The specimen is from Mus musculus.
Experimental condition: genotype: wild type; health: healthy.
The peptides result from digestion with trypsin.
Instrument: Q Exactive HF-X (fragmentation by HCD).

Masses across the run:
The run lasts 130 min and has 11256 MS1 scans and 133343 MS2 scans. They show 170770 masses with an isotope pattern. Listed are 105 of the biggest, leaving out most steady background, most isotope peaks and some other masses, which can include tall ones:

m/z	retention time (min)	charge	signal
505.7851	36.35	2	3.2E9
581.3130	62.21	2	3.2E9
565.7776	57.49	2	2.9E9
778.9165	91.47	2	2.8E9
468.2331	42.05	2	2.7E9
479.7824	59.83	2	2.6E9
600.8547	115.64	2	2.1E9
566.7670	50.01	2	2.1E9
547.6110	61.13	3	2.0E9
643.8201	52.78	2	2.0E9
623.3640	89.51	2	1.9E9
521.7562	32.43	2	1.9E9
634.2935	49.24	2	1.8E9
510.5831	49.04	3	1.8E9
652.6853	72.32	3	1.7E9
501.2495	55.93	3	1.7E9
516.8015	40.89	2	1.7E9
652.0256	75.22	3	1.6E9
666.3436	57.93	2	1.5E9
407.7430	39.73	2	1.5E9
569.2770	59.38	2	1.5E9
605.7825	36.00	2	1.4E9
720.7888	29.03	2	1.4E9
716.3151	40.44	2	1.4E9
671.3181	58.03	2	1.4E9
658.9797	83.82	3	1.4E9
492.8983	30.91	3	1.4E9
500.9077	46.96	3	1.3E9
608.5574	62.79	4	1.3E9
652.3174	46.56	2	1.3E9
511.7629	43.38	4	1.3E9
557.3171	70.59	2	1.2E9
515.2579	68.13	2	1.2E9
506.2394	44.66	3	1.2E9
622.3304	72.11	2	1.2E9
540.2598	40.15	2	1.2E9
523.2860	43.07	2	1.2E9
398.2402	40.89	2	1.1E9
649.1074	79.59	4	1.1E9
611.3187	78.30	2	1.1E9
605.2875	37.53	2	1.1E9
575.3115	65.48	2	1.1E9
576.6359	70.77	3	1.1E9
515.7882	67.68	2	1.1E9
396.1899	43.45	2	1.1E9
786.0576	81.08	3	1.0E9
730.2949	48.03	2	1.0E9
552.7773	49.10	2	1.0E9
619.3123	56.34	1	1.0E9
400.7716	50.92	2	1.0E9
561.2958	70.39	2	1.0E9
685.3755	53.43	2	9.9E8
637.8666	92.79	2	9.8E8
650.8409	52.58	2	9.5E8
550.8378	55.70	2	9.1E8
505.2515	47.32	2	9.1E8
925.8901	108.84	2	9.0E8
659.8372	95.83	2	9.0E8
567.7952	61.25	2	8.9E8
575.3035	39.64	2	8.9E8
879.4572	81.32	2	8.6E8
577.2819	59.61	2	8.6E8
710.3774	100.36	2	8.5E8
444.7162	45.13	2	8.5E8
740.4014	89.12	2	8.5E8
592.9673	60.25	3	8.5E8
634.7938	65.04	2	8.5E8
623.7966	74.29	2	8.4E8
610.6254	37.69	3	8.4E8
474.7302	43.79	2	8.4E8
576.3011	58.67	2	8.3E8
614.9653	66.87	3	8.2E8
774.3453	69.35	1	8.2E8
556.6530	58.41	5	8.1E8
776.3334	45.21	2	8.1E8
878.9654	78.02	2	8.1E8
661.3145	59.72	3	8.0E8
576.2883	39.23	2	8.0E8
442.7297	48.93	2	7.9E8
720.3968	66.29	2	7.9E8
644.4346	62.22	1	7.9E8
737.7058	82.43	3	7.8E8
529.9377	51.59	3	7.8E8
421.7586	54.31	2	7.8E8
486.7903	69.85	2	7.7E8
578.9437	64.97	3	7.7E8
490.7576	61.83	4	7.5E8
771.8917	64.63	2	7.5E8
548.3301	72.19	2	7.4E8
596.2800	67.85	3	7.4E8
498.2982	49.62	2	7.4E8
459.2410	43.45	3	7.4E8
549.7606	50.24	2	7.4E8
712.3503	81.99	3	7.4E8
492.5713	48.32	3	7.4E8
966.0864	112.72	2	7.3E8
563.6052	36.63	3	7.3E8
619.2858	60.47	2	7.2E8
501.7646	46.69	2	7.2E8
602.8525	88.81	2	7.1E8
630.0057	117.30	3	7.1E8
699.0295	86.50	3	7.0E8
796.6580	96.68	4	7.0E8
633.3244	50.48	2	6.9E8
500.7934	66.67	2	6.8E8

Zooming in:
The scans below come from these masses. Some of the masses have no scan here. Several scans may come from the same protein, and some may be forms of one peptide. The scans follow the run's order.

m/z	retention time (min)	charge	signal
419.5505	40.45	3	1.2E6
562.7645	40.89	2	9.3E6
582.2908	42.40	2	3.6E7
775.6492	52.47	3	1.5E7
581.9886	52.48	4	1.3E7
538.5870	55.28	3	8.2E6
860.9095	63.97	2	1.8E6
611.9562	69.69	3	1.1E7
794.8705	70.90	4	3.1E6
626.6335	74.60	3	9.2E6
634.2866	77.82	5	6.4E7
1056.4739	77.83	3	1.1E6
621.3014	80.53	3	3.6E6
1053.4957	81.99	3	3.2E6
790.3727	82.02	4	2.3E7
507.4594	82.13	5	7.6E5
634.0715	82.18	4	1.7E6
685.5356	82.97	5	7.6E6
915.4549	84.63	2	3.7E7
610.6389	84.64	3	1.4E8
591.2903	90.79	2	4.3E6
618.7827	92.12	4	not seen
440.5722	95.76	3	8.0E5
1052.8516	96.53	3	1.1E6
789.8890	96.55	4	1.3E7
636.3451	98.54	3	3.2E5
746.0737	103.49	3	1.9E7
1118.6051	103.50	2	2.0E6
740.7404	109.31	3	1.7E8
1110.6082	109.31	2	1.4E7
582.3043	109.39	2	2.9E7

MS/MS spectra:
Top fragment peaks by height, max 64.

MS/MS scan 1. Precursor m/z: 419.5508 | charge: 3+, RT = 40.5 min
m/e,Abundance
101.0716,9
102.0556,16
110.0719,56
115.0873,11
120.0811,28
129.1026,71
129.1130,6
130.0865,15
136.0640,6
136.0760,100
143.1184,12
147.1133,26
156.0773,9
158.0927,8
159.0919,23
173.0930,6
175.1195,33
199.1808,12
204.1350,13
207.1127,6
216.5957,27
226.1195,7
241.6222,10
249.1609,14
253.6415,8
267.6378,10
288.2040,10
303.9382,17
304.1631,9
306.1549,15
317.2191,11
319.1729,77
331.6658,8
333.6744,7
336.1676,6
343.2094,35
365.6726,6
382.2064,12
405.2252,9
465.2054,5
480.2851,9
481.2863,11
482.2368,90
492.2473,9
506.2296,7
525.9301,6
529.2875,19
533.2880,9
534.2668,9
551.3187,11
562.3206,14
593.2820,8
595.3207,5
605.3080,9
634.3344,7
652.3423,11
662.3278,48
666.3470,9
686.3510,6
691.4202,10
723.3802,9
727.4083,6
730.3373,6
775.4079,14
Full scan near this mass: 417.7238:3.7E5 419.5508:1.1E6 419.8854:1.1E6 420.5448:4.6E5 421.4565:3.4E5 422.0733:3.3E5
Fragment annotation: 102.0556 Imm-E, 110.0719 Imm-H, 129.1130 Imm-R, 136.0760 Imm-Y, 158.0927 y1-NH3, 175.1195 y1, 241.6222 y4^2, 267.6378 b5^2, 306.1549 b3, 319.1729 y3, 331.6658 b7^2, 405.2252 b4, 465.2054 y4-NH3, 482.2368 y4, 534.2668 b5, 595.3207 y5, 605.3080 b6, 634.3344 y6-H2O, 652.3423 y6, 662.3278 b7, 723.3802 y7, 775.4079 b8
ID: PAHVEAGLYGSR [firm, 99%]

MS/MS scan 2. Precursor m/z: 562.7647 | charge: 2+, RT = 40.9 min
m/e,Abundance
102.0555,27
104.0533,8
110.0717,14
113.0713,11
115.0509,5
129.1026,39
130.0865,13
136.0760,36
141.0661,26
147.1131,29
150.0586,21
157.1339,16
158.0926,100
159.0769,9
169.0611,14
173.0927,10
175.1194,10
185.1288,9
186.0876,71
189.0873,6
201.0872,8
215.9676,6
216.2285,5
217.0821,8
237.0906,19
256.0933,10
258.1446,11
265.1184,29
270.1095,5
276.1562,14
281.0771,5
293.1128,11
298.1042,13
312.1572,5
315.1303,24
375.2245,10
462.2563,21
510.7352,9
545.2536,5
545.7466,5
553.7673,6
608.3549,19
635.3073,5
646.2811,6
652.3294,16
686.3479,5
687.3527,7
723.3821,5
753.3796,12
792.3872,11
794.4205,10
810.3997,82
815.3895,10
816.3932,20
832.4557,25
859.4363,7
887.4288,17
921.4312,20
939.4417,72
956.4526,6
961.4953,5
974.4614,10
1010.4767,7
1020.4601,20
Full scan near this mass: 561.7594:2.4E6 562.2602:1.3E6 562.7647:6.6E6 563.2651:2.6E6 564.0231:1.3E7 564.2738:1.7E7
Fragment annotation: 102.0555 Imm-E, 129.1026 y1-H2O, 130.0865 y1-NH3, 141.0661 internal-GT-H2O, 147.1131 y1, 158.0926 a2, 159.0769 internal-GT, 169.0611 b2-NH3, 173.0927 internal-AE-CO, 186.0876 b2, 201.0872 internal-AE, 258.1446 y2-H2O, 276.1562 y2, 298.1042 b3-NH3, 315.1303 b3, 375.2245 y3, 462.2563 y4, 635.3073 y5-NH3, 652.3294 y5, 753.3796 y6, 792.3872 y7-H2O, 810.3997 y7, 921.4312 y8-H2O, 939.4417 y8, 1010.4767 y9
ID: NAEGTW[+3.9949]SVEK [good, 90%]

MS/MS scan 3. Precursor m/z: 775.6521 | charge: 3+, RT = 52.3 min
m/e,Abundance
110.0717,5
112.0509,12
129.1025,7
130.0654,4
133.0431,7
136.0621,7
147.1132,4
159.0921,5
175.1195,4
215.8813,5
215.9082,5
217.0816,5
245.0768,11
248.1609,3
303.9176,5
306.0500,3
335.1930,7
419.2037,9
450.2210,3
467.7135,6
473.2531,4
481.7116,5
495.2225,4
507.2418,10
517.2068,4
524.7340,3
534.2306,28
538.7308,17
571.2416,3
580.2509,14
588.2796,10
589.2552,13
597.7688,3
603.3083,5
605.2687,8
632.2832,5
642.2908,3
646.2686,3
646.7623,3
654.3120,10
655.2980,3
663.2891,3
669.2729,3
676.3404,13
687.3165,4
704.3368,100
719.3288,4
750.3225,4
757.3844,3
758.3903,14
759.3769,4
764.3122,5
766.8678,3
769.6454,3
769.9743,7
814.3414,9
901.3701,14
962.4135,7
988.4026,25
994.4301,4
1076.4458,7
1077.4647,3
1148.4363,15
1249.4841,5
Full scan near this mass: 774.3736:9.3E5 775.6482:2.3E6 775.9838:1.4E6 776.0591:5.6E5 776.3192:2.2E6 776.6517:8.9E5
Fragment annotation: 110.0717 Imm-H, 129.1025 y1-H2O, 133.0431 Imm-C(cam), 147.1132 y1, 159.0921 y3-H2O^2, 217.0816 a2, 245.0768 b2, 248.1609 y2, 335.1930 y3, 450.2210 y4, 481.7116 b8^2, 495.2225 b4, 507.2418 y5, 538.7308 b9^2, 580.2509 b10-H2O^2, 589.2552 b10^2, 632.2832 b5, 654.3120 y6, 669.2729 b11^2, 769.6454 prec-H2O^3, 769.9743 prec-NH3^3, 814.3414 y7, 901.3701 y8, 962.4135 b8, 988.4026 y9, 1076.4458 b9, 1148.4363 y10, 1249.4841 y11
ID: DELHHSGWNTC[+57.0215]SSC[+57.0215]FGDSTK [firm, 99%]

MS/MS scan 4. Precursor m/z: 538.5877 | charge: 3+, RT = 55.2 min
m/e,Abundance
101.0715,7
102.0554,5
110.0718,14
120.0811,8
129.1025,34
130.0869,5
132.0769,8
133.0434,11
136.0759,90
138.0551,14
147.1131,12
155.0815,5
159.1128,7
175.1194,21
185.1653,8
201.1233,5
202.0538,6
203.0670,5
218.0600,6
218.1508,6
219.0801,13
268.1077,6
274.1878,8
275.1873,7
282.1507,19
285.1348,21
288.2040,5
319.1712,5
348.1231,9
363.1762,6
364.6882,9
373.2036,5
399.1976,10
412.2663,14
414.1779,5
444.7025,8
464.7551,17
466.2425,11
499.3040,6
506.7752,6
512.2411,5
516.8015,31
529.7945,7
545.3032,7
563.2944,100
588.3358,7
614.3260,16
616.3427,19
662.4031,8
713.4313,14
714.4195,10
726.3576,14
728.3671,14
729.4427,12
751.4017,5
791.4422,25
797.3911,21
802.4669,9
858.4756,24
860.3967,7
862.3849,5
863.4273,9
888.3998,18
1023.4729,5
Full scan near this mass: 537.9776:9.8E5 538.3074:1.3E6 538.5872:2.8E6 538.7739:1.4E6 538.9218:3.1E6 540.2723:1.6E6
Fragment annotation: 120.0811 Imm-F, 133.0434 Imm-C(cam), 136.0759 Imm-Y, 175.1194 y1, 203.0670 internal-SD, 282.1507 y5^2, 319.1712 y3, 364.6882 b7^2, 412.2663 b4, 444.7025 b8^2, 466.2425 y4, 499.3040 b5, 563.2944 y5, 614.3260 b6, 726.3576 y6, 728.3671 b7, 888.3998 b8
ID: RGVVSDNC[+57.0215]YPFSGR [firm, 99%]

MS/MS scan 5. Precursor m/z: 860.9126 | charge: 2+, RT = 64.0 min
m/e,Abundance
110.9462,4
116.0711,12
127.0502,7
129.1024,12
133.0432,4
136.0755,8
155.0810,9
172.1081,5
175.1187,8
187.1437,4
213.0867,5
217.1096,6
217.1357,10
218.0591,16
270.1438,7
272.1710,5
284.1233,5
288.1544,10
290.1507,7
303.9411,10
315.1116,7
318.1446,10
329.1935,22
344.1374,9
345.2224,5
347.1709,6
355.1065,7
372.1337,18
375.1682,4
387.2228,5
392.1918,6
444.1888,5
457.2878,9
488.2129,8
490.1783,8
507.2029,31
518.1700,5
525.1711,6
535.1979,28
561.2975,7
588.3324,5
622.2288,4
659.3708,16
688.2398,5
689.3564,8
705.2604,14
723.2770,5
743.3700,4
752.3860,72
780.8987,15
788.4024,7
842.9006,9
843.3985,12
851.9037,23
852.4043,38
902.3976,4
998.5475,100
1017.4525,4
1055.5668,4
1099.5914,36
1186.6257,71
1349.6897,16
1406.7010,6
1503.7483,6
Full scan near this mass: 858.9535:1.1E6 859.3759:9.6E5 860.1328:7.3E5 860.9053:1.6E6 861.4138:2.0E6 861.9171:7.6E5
Fragment annotation: 133.0432 a1, 136.0755 Imm-Y, 155.0810 internal-GP, 175.1187 y1, 218.0591 b2, 272.1710 y2, 315.1116 b3, 318.1446 internal-PGY, 329.1935 y3, 344.1374 a4, 372.1337 b4, 375.1682 internal-GPGY, 457.2878 y4, 507.2029 a5, 535.1979 b5, 588.3324 y5, 622.2288 b6, 659.3708 y6, 705.2604 b7-H2O, 723.2770 b7, 752.3860 y14^2, 780.8987 y15^2, 788.4024 y7, 851.9037 prec-H2O^2, 852.4043 prec-NH3^2, 998.5475 y9, 1099.5914 y10, 1186.6257 y11, 1349.6897 y12, 1406.7010 y13, 1503.7483 y14
ID: C[+57.0215]GPGYSTPLEAMKGPR [firm, 99%]

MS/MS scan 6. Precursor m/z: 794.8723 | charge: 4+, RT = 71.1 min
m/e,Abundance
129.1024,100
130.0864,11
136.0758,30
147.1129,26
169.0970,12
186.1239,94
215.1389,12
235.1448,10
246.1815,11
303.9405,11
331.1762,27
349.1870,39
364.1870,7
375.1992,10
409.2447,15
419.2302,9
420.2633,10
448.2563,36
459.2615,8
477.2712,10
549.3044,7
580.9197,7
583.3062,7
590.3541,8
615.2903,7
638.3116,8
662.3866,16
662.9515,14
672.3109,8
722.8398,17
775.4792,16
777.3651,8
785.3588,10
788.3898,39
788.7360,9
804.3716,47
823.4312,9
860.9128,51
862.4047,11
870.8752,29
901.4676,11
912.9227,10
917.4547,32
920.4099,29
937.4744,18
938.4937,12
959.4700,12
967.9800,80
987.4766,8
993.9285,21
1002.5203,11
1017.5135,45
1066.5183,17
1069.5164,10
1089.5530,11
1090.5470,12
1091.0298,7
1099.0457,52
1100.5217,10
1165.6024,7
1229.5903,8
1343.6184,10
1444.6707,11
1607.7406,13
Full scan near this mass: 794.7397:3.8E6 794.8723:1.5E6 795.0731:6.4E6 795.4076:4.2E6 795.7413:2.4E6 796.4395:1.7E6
Fragment annotation: 129.1024 y1-H2O, 130.0864 y1-NH3, 147.1129 y1, 186.1239 y2-H2O, 375.1992 y4, 580.9197 b16^3, 662.9515 b18^3, 788.3898 y8, 870.8752 b16^2, 901.4676 y9, 920.4099 b17^2, 937.4744 y19-H2O^2, 993.9285 b18^2, 1002.5203 y10, 1089.5530 y11, 1090.5470 y11+i
ID: C[+57.0215]NVSSLHTSHC[+57.0215]LASGEVM[+15.9949]VSTLGDLQGNGK with an M+2 precursor [good, 90%]

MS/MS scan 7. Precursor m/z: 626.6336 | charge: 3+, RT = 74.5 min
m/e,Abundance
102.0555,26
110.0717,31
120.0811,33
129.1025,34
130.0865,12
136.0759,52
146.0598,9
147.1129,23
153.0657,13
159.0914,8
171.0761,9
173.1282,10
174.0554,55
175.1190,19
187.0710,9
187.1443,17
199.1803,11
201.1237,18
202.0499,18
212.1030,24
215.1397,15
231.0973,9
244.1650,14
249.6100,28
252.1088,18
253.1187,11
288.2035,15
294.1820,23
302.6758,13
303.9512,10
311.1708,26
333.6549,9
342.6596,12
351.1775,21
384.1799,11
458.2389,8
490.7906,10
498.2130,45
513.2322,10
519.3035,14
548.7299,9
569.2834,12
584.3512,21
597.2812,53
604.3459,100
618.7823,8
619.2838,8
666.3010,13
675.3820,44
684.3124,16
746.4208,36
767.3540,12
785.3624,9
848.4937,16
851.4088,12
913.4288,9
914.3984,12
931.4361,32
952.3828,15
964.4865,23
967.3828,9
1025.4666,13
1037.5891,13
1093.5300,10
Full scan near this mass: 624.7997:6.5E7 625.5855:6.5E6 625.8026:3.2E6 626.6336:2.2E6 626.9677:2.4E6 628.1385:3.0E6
Fragment annotation: 102.0555 Imm-E, 110.0717 Imm-H, 120.0811 Imm-F, 129.1025 y1-H2O, 130.0865 y1-NH3, 147.1129 y1, 159.0914 Imm-W, 212.1030 internal-PN, 231.0973 internal-TE, 249.6100 b4^2, 252.1088 b2, 294.1820 y2, 302.6758 y5^2, 311.1708 internal-PNV, 333.6549 b6-H2O^2, 342.6596 b6^2, 351.1775 b3, 384.1799 b7-H2O^2, 458.2389 internal-PNVF, 498.2130 b4, 569.2834 a5, 597.2812 b5, 604.3459 y5, 666.3010 b6-H2O, 675.3820 y6, 684.3124 b6, 746.4208 y7, 767.3540 b7-H2O, 785.3624 b7, 914.3984 b8, 964.4865 y8, 1093.5300 y9
ID: HNVM[+15.9949]VSTEW[+31.9898]AAPNVFK [good, 90%]

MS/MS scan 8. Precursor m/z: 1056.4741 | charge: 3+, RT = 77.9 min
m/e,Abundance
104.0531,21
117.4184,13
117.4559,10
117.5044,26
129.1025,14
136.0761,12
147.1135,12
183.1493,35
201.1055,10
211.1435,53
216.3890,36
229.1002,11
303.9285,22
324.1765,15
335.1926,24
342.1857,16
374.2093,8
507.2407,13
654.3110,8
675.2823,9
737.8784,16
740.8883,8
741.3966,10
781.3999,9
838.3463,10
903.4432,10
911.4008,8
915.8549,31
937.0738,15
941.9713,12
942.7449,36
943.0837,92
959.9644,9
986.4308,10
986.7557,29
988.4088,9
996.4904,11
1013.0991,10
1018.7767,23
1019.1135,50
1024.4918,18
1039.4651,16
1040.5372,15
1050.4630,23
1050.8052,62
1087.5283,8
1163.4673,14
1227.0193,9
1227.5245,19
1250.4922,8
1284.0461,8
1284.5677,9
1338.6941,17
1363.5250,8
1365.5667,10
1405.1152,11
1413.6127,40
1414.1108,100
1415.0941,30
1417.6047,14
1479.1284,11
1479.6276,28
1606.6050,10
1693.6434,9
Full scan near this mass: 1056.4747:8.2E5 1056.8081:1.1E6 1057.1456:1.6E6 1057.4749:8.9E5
Relative to scan 3, this peptide measures about 842.47 Da heavier. Recurring here: that scan's y1, y3, y5, y6 and y9. Shifted by that mass, divided by the ion's charge: that scan's b2 to 1087.5283 (b9 here), b9^2 to 959.9644 (b16^2 here).
Fragment annotation: 104.0531 Imm-M, 129.1025 y1-H2O, 136.0761 Imm-Y, 147.1135 y1, 183.1493 a2, 211.1435 b2, 324.1765 b3-H2O, 335.1926 y3, 342.1857 b3, 374.2093 internal-PYL, 507.2407 y5, 654.3110 y6, 737.8784 b12^2, 781.3999 b13^2, 915.8549 y16^2, 942.7449 y24^3, 943.0837 y24^3+i, 959.9644 b16^2, 986.4308 y25^3, 988.4088 y9, 1018.7767 y26^3, 1019.1135 y26^3+i, 1050.4630 prec-H2O^3, 1050.8052 prec-NH3^3, 1087.5283 b9, 1227.0193 y21^2, 1227.5245 y21^2+i, 1363.5250 y12, 1405.1152 y24-NH3^2, 1413.6127 y24^2, 1414.1108 y24^2+i, 1479.1284 y25^2, 1479.6276 y25^2+i, 1606.6050 y14, 1693.6434 y15
ID: LPMPYLKDELHHSGWNTC[+57.0215]SSC[+57.0215]FGDSTK [firm, 99%]

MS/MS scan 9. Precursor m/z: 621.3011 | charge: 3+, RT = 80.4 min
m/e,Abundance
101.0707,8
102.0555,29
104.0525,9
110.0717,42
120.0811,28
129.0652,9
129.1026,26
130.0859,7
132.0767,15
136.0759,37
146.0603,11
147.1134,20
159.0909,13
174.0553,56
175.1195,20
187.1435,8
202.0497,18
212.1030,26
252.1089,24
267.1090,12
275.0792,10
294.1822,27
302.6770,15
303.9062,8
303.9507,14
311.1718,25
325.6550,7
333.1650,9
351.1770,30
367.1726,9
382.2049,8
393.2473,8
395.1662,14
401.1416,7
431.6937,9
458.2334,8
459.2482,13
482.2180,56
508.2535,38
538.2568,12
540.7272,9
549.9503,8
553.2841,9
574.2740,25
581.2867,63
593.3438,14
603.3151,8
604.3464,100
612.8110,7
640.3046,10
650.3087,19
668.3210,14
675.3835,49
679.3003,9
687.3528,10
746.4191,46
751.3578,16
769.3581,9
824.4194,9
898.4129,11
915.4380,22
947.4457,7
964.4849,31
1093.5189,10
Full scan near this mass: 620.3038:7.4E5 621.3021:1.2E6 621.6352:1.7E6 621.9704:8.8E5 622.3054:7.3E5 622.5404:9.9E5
Against scan 7, the neutral mass is about 16.00 Da lighter. Recurring here: that scan's y1, y2, y5, y5^2, y6, y7, y8 and y9. Moved by the same mass: scan 7's b4 to 482.2180, b5 to 581.2867, b6 to 668.3210, b7 to 769.3581, b8 to 898.4129.
Fragment annotation: 102.0555 Imm-E, 104.0525 Imm-M, 110.0717 Imm-H, 120.0811 Imm-F, 129.1026 y1-H2O, 130.0859 y1-NH3, 147.1134 y1, 159.0909 Imm-W, 212.1030 internal-PN, 252.1089 b2, 294.1822 y2, 302.6770 y5^2, 311.1718 internal-PNV, 325.6550 b6-H2O^2, 333.1650 b3-H2O, 351.1770 b3, 393.2473 y3, 482.2180 b4, 538.2568 y9-H2O^2, 581.2867 b5, 604.3464 y5, 650.3087 b6-H2O, 668.3210 b6, 675.3835 y6, 746.4191 y7, 751.3578 b7-H2O, 769.3581 b7, 898.4129 b8, 964.4849 y8, 1093.5189 y9
ID: HNVMVSTEW[+31.9898]AAPNVFK [good, 90%]

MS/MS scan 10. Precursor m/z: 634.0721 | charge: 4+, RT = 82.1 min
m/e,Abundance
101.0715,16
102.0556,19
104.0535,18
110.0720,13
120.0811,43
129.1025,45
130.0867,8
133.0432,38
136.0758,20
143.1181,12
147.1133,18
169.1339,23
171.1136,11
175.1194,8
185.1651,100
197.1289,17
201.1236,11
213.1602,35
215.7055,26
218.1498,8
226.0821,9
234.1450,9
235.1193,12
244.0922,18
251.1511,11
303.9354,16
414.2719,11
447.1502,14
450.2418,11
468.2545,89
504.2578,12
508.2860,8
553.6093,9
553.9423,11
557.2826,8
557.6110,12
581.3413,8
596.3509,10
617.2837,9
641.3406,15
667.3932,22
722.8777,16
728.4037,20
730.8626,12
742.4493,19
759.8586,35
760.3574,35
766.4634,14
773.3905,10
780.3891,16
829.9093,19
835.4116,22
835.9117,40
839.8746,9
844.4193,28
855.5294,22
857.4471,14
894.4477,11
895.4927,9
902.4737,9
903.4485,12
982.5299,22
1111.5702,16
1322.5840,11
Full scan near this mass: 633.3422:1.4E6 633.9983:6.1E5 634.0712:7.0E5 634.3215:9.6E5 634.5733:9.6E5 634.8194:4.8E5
Fragment annotation: 102.0556 Imm-E, 104.0535 Imm-M, 110.0720 Imm-H, 120.0811 Imm-F, 129.1025 b2^2, 130.0867 y1-NH3, 133.0432 Imm-C(cam), 147.1133 y1, 234.1450 y2, 450.2418 y4-H2O, 468.2545 y4, 508.2860 b9^2, 581.3413 y5, 641.3406 b12-NH3^2, 728.4037 y6, 742.4493 b7, 759.8586 y13^2, 760.3574 y13^2+i, 773.3905 b14^2, 829.9093 b15-H2O^2, 839.8746 y14^2, 855.5294 b8, 857.4471 y7, 903.4485 b16^2, 1322.5840 y11
ID: KKLDSLGLC[+57.0215]PVSC[+57.0215]SMEFIPHSK [firm, 99%]
Looks chimeric with: LVQDYGLESEVAQHLAK/3 at m/z 634.00, with 213.1602 b2, 218.1498 y2, 596.3509 y5, 667.3932 y6, 766.4634 y7, 982.5299 y9, 1111.5702 y10

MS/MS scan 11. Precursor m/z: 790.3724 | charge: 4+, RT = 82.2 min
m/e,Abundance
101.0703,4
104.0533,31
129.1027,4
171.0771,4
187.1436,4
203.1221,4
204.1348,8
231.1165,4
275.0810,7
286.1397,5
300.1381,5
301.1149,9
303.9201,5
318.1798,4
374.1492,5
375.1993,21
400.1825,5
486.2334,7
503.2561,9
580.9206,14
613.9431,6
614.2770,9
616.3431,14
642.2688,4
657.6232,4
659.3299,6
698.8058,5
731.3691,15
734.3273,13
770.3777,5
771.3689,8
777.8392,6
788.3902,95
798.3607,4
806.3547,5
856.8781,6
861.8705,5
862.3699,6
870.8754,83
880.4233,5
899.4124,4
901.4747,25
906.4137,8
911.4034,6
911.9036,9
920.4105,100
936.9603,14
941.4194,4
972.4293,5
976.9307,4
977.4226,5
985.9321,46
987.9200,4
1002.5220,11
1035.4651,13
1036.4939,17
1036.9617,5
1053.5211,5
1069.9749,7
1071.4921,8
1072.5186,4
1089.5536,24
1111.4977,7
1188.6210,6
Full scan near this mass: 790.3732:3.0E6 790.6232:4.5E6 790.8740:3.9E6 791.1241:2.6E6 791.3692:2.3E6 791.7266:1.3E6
Fragment annotation: 101.0703 Imm-Q, 104.0533 Imm-M, 129.1027 y1-H2O, 203.1221 internal-VM-CO, 204.1348 y2, 231.1165 internal-VM, 275.0810 b2, 286.1397 internal-GEV, 318.1798 y3, 374.1492 b3, 375.1993 y4, 486.2334 y5-NH3, 503.2561 y5, 580.9206 b16^3, 613.9431 b17^3, 614.2770 b17^3+i, 616.3431 y6, 642.2688 b11^2, 657.6232 b18^3, 698.8058 b12^2, 731.3691 y7, 734.3273 b13^2, 770.3777 y8-H2O, 771.3689 y8-NH3, 777.8392 b14^2, 788.3902 y8, 798.3607 b7, 806.3547 b15^2, 861.8705 b16-H2O^2, 862.3699 b16-NH3^2, 870.8754 b16^2, 899.4124 b8, 901.4747 y9, 911.4034 b17-H2O^2, 911.9036 b17-NH3^2, 920.4105 b17^2, 976.9307 b18-H2O^2, 977.4226 b18-NH3^2, 985.9321 b18^2, 1002.5220 y10, 1035.4651 b19^2, 1069.9749 b20-H2O^2, 1072.5186 y11-NH3, 1089.5536 y11, 1188.6210 y12
ID: C[+57.0215]NVSSLHTSHC[+57.0215]LASGEVMVSTLGDLQGNGK [firm, 99%]

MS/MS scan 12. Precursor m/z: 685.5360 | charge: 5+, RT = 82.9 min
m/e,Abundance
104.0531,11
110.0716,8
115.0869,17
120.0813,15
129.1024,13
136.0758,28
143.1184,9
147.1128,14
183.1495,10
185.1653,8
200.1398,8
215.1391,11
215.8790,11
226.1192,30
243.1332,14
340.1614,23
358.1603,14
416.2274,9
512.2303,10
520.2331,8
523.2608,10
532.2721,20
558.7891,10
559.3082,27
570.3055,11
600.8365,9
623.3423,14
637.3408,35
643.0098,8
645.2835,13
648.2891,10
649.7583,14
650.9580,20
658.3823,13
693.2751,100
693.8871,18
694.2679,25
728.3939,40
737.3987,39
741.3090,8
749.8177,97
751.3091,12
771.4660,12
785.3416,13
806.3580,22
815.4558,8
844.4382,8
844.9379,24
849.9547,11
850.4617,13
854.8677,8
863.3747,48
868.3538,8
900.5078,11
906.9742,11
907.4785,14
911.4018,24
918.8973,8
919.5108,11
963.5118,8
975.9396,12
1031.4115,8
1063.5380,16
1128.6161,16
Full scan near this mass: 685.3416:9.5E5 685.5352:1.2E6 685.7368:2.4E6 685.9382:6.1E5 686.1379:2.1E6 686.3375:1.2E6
Fragment annotation: 104.0531 Imm-M, 110.0716 Imm-H, 226.1192 internal-PQ, 340.1614 internal-PQN, 416.2274 b8^2, 512.2303 y8^2, 520.2331 y4, 523.2608 b10-H2O^2, 532.2721 b10^2, 637.3408 b12^2, 648.2891 y5, 649.7583 y10^2, 650.9580 y16^3, 693.2751 y11^2, 693.8871 b13^2, 728.3939 b14-H2O^2, 737.3987 b14^2, 741.3090 y12-NH3^2, 749.8177 y12^2, 785.3416 y6, 806.3580 y13^2, 849.9547 b16^2, 850.4617 b16^2+i, 854.8677 y14-NH3^2, 863.3747 y14^2, 906.9742 b17^2, 907.4785 b17^2+i, 918.8973 y15-NH3^2, 963.5118 b18^2, 975.9396 y16^2, 1063.5380 b10
ID: VSIHSLGHMTPILSPQNLLSC[+57.0215]DTHHQQGC[+57.0215]R [good, 90%]
Looks chimeric with: IEDLELVPVESK/2 at m/z 685.88, with 147.1128 y1, 243.1332 b2, 358.1603 b3, 559.3082 y5, 658.3823 y6, 771.4660 y7, 900.5078 y8, 1128.6161 y10

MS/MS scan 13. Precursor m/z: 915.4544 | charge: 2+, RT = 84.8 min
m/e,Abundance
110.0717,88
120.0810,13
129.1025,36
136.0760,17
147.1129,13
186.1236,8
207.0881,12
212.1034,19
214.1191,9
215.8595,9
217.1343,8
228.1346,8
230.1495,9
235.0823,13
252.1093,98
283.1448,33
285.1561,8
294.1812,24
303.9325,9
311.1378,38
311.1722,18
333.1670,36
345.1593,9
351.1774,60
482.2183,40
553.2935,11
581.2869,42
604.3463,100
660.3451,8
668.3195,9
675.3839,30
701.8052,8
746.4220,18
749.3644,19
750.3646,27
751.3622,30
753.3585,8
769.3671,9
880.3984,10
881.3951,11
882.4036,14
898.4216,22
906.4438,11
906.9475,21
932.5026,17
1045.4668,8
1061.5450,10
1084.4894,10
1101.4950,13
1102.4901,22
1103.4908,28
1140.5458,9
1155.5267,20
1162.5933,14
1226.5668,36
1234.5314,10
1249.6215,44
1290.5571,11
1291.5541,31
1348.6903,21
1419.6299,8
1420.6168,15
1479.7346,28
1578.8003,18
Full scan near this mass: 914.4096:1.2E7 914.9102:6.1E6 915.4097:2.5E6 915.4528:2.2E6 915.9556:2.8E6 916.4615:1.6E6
Against scan 9, this peptide measures about 31.99 Da lighter. Shared peaks include that scan's b5, b6, b7, y1, y2, y5, y6 and y7. Moved by the same mass: that scan's y8 to 932.5026, y9 to 1061.5450.
Fragment annotation: 110.0717 Imm-H, 120.0810 Imm-F, 129.1025 y1-H2O, 147.1129 y1, 186.1236 internal-NV-CO, 212.1034 internal-PN, 214.1191 internal-NV, 235.0823 b2-NH3, 252.1093 b2, 294.1812 y2, 311.1722 internal-PNV, 333.1670 b3-H2O, 345.1593 internal-NVM, 351.1774 b3, 482.2183 b4, 553.2935 a5, 581.2869 b5, 604.3463 y5, 668.3195 b6, 675.3839 y6, 746.4220 y7, 751.3622 b7-H2O, 769.3671 b7, 880.3984 b8-H2O, 881.3951 b8-H2O+i, 906.4438 prec-H2O^2, 906.9475 prec-NH3^2, 932.5026 y8, 1061.5450 y9, 1084.4894 b9, 1155.5267 b10, 1162.5933 y10, 1226.5668 b11, 1249.6215 y11, 1348.6903 y12, 1479.7346 y13, 1578.8003 y14
ID: HNVMVSTEWAAPNVFK [firm, 99%]

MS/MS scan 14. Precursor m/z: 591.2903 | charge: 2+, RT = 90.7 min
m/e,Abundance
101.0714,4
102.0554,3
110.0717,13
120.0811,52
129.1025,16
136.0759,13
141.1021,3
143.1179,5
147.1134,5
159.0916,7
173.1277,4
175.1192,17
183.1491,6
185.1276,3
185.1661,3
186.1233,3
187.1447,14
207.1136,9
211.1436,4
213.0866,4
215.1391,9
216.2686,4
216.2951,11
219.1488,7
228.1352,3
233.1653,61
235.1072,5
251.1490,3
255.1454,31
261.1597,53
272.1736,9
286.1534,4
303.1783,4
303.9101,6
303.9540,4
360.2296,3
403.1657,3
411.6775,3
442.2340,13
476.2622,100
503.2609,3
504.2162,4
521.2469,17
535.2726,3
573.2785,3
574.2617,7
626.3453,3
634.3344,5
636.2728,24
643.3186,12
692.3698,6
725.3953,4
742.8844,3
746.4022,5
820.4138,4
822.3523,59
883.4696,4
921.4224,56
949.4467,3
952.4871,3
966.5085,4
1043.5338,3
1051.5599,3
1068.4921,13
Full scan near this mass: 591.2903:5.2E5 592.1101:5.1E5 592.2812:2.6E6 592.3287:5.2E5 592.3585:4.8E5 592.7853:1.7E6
Fragment annotation: 101.0714 Imm-Q, 120.0811 Imm-F, 159.0916 Imm-W, 175.1192 y1, 233.1653 a2, 261.1597 b2, 286.1534 y2-NH3, 303.1783 y2, 360.2296 b3, 403.1657 y5-NH3^2, 411.6775 y5^2, 504.2162 y3-NH3, 521.2469 y3, 636.2728 y4, 643.3186 b5-H2O, 822.3523 y5, 921.4224 y6, 1068.4921 y7
ID: IFVWDW[+31.9898]QR [good, 90%]

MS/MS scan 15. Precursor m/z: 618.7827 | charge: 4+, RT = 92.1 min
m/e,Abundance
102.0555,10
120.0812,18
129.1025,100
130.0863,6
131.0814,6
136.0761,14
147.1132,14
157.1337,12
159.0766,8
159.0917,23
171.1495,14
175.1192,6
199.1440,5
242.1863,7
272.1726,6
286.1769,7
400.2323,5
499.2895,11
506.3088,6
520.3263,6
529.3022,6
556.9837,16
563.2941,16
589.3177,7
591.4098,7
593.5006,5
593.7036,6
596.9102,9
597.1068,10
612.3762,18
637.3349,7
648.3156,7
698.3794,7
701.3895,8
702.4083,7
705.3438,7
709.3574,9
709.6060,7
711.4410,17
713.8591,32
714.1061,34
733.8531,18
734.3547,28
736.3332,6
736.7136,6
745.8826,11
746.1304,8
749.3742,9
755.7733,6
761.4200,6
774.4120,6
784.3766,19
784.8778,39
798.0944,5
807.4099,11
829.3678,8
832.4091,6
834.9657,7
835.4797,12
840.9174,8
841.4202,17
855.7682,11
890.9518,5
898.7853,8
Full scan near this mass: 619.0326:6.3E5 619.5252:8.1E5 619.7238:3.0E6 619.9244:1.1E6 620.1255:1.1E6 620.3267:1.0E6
Fragment annotation: 102.0555 Imm-E, 120.0812 Imm-F, 131.0814 a2, 136.0761 Imm-Y, 159.0766 b2, 159.0917 Imm-W, 175.1192 y1, 272.1726 y2, 400.2323 y3, 563.2941 y4, 749.3742 y5
ID: GTWEKPGDAAPMGYDFWYQPR [good, 90%]

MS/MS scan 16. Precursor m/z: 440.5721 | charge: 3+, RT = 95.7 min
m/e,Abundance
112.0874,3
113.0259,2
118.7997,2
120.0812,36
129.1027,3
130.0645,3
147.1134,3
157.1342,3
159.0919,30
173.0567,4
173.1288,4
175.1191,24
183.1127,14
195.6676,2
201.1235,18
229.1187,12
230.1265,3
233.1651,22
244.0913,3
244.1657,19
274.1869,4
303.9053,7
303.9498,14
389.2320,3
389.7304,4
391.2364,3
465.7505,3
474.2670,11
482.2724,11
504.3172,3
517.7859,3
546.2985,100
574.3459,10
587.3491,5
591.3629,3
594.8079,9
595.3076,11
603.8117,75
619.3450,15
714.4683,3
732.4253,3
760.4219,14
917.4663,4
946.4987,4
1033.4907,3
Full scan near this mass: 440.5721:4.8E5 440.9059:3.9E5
Fragment annotation: 112.0874 Imm-R-NH3, 120.0812 Imm-F, 159.0919 Imm-W, 173.0567 internal-DG, 175.1191 y1, 201.1235 a2, 229.1187 b2, 244.0913 internal-DGA, 389.2320 y5^2, 482.2724 y6^2, 517.7859 y7^2, 546.2985 y8^2, 574.3459 y4-NH3, 591.3629 y4, 594.8079 y9-H2O^2, 595.3076 y9-NH3^2, 603.8117 y9^2, 760.4219 y5-NH3, 946.4987 y6-NH3
ID: LDGAWWFLRR [firm, 99%]

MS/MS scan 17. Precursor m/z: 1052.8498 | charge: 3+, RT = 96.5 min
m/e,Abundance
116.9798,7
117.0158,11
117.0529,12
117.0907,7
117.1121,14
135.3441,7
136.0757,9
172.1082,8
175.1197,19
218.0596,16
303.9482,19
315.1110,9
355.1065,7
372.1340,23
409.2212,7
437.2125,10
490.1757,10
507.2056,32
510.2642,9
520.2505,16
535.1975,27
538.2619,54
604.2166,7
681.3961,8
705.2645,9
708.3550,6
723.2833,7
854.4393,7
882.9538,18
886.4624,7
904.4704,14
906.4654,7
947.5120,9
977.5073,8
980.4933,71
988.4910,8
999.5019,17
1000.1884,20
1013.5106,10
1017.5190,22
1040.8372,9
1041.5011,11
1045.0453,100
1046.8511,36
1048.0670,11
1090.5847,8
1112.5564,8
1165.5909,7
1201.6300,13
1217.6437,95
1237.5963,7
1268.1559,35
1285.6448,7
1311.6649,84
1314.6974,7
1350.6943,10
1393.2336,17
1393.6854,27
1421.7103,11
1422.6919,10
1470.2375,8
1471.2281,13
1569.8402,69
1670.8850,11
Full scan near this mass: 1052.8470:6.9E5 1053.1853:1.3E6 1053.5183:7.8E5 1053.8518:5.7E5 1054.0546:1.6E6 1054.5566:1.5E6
Against scan 5, this peptide measures about 1435.72 Da heavier. Recurring here: that scan's b2, b3, b4, b5, b7 and y1. Shifted by that mass, divided by the ion's charge: scan 5's y14^2 to 1470.2375 (y25^2 here).
Fragment annotation: 136.0757 Imm-Y, 175.1197 y1, 218.0596 b2, 315.1110 b3, 372.1340 b4, 507.2056 a5, 535.1975 b5, 604.2166 b6-H2O, 705.2645 b7-H2O, 708.3550 y5, 723.2833 b7, 854.4393 y13^2, 882.9538 y14^2, 980.4933 y25^3, 999.5019 y26^3, 1046.8511 prec-H2O^3, 1112.5564 y18^2, 1217.6437 y20^2, 1268.1559 y21^2, 1311.6649 y22^2, 1393.2336 y23^2, 1421.7103 y24^2, 1470.2375 y25^2
ID: C[+57.0215]GPGYSTPLEAMKGPREEIVYLPC[+57.0215]IYR [good, 90%]

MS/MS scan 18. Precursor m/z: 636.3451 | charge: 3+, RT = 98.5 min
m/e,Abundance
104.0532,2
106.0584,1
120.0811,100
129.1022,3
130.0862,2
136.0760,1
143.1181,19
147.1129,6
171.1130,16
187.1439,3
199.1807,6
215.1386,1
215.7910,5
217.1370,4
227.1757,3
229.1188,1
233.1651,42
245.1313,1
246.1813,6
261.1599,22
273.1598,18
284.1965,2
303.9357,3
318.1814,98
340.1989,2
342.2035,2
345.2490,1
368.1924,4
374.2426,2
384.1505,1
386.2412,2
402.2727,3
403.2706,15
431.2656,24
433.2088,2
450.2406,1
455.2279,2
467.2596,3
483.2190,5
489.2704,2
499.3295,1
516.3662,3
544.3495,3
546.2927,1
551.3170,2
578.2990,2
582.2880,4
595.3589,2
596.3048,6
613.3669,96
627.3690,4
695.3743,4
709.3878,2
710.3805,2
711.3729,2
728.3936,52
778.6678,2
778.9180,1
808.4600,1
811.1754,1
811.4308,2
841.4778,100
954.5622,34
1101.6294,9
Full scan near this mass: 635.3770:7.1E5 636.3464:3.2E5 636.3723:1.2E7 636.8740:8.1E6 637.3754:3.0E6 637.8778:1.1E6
Fragment annotation: none made
ID: no confident match
Several fragments fit a peptide of similar m/z: GLFIIDPNGVVK/2 at m/z 636.37, with 147.1129 y1, 171.1130 b2, 246.1813 y2, 318.1814 b3, 345.2490 y3, 402.2727 y4, 431.2656 b4, 544.3495 b5, 613.3669 y6, 728.3936 y7, 841.4778 y8, 954.5622 y9, 1101.6294 y10

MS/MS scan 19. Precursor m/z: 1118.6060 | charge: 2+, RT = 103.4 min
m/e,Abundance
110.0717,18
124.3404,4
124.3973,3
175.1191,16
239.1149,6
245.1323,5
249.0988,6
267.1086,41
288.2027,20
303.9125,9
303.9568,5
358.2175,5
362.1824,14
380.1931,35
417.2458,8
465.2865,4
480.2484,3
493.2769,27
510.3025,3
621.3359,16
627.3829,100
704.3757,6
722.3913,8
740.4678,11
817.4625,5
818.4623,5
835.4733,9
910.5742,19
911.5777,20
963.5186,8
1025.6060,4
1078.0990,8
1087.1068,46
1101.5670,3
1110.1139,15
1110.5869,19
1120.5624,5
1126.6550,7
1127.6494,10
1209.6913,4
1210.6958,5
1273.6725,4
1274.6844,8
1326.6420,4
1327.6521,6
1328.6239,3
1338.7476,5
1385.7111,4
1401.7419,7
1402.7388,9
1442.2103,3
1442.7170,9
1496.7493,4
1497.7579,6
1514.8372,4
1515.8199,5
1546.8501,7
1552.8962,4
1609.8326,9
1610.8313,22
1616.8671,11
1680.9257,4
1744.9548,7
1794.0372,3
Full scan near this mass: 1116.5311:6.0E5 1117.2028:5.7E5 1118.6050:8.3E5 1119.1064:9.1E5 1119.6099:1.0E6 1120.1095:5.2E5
Fragment annotation: 110.0717 Imm-H, 175.1191 y1, 239.1149 a2, 249.0988 b2-H2O, 267.1086 b2, 288.2027 y2, 362.1824 b3-H2O, 380.1931 b3, 417.2458 y3, 493.2769 b4, 621.3359 b5, 627.3829 y5, 704.3757 b6-H2O, 722.3913 b6, 740.4678 y6, 817.4625 b7-H2O, 818.4623 b7-H2O+i, 835.4733 b7, 910.5742 y8, 911.5777 y8+i, 963.5186 b8, 1025.6060 y9, 1126.6550 y10, 1209.6913 y11-CH4SO, 1210.6958 y11-CH4SO+i, 1273.6725 y11, 1326.6420 b11, 1327.6521 b11+i, 1401.7419 y12, 1402.7388 y12+i, 1496.7493 b13, 1514.8372 y13, 1609.8326 b14
ID: HEIIQTLQM[+15.9949]TDGLIPLEIR [firm, 99%]

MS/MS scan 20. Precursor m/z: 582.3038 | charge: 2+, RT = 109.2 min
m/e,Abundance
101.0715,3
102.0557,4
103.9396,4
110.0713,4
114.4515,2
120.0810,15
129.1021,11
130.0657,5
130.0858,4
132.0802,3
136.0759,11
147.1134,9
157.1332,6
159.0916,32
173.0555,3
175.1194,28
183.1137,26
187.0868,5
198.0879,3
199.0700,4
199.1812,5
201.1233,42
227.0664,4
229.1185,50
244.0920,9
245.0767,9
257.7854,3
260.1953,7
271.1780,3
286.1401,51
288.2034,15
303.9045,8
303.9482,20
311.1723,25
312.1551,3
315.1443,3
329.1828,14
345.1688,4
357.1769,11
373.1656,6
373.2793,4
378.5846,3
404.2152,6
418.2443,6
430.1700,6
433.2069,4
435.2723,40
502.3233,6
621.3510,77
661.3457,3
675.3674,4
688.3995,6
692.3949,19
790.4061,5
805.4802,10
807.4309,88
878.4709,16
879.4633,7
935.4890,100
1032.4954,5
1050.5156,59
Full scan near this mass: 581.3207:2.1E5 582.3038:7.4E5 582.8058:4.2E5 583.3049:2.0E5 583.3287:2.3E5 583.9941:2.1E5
Against scan 16, the neutral mass is about 156.10 Da lighter. Recurring here: that scan's b2 and y1. Moved by the same mass, divided by the ion's charge: that scan's y4 to 435.2723 (y3 here), y6^2 to 404.2152 (y5^2 here).
Fragment annotation: 120.0810 Imm-F, 159.0916 Imm-W, 173.0555 internal-DG, 175.1194 y1, 201.1233 a2, 229.1185 b2, 244.0920 internal-DGA, 271.1780 y2-NH3, 286.1401 b3, 288.2034 y2, 315.1443 internal-GAW, 329.1828 a4, 345.1688 internal-WW-CO, 357.1769 b4, 373.1656 internal-WW, 404.2152 y5^2, 418.2443 y3-NH3, 430.1700 internal-DGAW, 435.2723 y3, 621.3510 y4, 790.4061 y5-NH3, 807.4309 y5, 878.4709 y6, 935.4890 y7, 1050.5156 y8
ID: LDGAWWFLR [firm, 99%]

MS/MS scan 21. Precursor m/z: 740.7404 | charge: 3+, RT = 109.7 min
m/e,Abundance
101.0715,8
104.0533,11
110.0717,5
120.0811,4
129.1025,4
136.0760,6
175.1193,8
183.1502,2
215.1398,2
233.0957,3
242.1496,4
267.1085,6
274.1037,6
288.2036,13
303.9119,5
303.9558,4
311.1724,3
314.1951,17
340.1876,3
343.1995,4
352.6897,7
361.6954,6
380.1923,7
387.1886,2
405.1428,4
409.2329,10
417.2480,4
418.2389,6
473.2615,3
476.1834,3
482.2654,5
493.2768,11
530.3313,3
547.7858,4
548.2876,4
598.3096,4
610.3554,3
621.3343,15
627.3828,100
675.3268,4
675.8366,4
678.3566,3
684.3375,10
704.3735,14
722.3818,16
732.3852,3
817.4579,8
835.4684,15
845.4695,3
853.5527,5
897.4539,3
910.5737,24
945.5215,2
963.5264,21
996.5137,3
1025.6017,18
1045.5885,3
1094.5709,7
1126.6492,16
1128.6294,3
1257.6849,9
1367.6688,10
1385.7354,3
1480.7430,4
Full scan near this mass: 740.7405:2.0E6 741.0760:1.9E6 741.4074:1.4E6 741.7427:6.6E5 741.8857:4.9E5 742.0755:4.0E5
Against scan 19, this peptide measures about 16.00 Da lighter. The peaks in common include that scan's b8, y1, y2, y3, y5, y8, y9 and y10. Moved by the same mass: scan 19's b13 to 1480.7430, y11 to 1257.6849, y12 to 1385.7354.
Fragment annotation: 101.0715 Imm-Q, 104.0533 Imm-M, 110.0717 Imm-H, 175.1193 y1, 215.1398 internal-TL, 233.0957 internal-MT, 242.1496 internal-IQ, 267.1085 b2, 274.1037 internal-TDG, 288.2036 y2, 311.1724 b5^2, 314.1951 y5^2, 340.1876 internal-PLE, 343.1995 internal-IQT, 352.6897 b6-H2O^2, 361.6954 b6^2, 380.1923 b3, 387.1886 internal-TDGL, 405.1428 internal-MTDG, 409.2329 b7-H2O^2, 417.2480 y3, 418.2389 b7^2, 473.2615 b8-H2O^2, 476.1834 internal-QMTD, 482.2654 b8^2, 493.2768 b4, 530.3313 y4, 547.7858 b9^2, 548.2876 b9^2+i, 598.3096 b10^2, 610.3554 y5-NH3, 621.3343 b5, 627.3828 y5, 675.3268 b12-H2O^2, 684.3375 b12^2, 704.3735 b6-H2O, 722.3818 b6, 817.4579 b7-H2O, 835.4684 b7, 853.5527 y7, 910.5737 y8, 945.5215 b8-H2O, 963.5264 b8, 1025.6017 y9, 1094.5709 b9, 1126.6492 y10, 1257.6849 y11, 1367.6688 b12, 1385.7354 y12, 1480.7430 b13
ID: HEIIQTLQMTDGLIPLEIR [firm, 99%]

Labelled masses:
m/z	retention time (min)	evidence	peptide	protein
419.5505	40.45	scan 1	PAHVEAGLYGSR	Selenbp1 (or a close relative)
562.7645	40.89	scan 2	NAEGTW[+3.9949]SVEK	Selenbp1
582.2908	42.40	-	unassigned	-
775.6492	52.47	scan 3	DELHHSGWNTC[+57.0215]SSC[+57.0215]FGDSTK	Selenbp1 (or a close relative)
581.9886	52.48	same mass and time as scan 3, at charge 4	DELHHSGWNTC[+57.0215]SSC[+57.0215]FGDSTK	Selenbp1 (or a close relative)
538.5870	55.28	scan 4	RGVVSDNC[+57.0215]YPFSGR	Tinagl1
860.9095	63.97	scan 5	C[+57.0215]GPGYSTPLEAMKGPR	Selenbp1
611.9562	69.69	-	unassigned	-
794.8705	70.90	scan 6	C[+57.0215]NVSSLHTSHC[+57.0215]LASGEVM[+15.9949]VSTLGDLQGNGK with an M+2 precursor	Selenbp1
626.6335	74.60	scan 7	HNVM[+15.9949]VSTEW[+31.9898]AAPNVFK	Selenbp1 (or a close relative)
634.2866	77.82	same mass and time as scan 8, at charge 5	LPMPYLKDELHHSGWNTC[+57.0215]SSC[+57.0215]FGDSTK	Selenbp1 (or a close relative)
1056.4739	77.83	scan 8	LPMPYLKDELHHSGWNTC[+57.0215]SSC[+57.0215]FGDSTK	Selenbp1 (or a close relative)
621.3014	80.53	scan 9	HNVMVSTEW[+31.9898]AAPNVFK	Selenbp1 (or a close relative)
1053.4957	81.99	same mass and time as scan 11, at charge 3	C[+57.0215]NVSSLHTSHC[+57.0215]LASGEVMVSTLGDLQGNGK	Selenbp1
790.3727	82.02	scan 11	C[+57.0215]NVSSLHTSHC[+57.0215]LASGEVMVSTLGDLQGNGK	Selenbp1
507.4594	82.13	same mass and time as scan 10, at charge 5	KKLDSLGLC[+57.0215]PVSC[+57.0215]SMEFIPHSK	Taco1
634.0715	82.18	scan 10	KKLDSLGLC[+57.0215]PVSC[+57.0215]SMEFIPHSK	Taco1
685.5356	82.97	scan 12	VSIHSLGHMTPILSPQNLLSC[+57.0215]DTHHQQGC[+57.0215]R	Tinagl1
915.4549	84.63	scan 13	HNVMVSTEWAAPNVFK	Selenbp1 (or a close relative)
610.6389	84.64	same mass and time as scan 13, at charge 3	HNVMVSTEWAAPNVFK	Selenbp1 (or a close relative)
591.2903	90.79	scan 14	IFVWDW[+31.9898]QR	Selenbp1 (or a close relative)
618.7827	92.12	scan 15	GTWEKPGDAAPMGYDFWYQPR	Selenbp1
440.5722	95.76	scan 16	LDGAWWFLRR	Tinagl1
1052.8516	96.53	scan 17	C[+57.0215]GPGYSTPLEAMKGPREEIVYLPC[+57.0215]IYR	Selenbp1
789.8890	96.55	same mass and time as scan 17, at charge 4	C[+57.0215]GPGYSTPLEAMKGPREEIVYLPC[+57.0215]IYR	Selenbp1
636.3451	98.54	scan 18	unassigned	-
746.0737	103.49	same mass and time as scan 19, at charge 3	HEIIQTLQM[+15.9949]TDGLIPLEIR	Selenbp1 (or a close relative)
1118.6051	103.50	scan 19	HEIIQTLQM[+15.9949]TDGLIPLEIR	Selenbp1 (or a close relative)
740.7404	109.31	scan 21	HEIIQTLQMTDGLIPLEIR	Selenbp1 (or a close relative)
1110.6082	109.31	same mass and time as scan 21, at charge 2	HEIIQTLQMTDGLIPLEIR	Selenbp1 (or a close relative)
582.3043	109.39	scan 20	LDGAWWFLR	Tinagl1

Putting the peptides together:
- Scans 1, 2, 3, 5, 6, 7, 8, 9, 11, 13, 14, 15, 17, 19 and 21: 11 peptides of Methanethiol oxidase (Selenbp1, P17563). These scans cover residues 8-34, 63-89, 131-160, 175-211, 216-254 and 280-289 of its 472 residues. 6 of the peptides could also come from a close relative.
- Scans 4, 12, 16 and 20: 4 peptides of Tubulointerstitial nephritis antigen-like (Tinagl1, Q99JR5). These scans cover residues 241-270 and 274-297 of its 466 residues.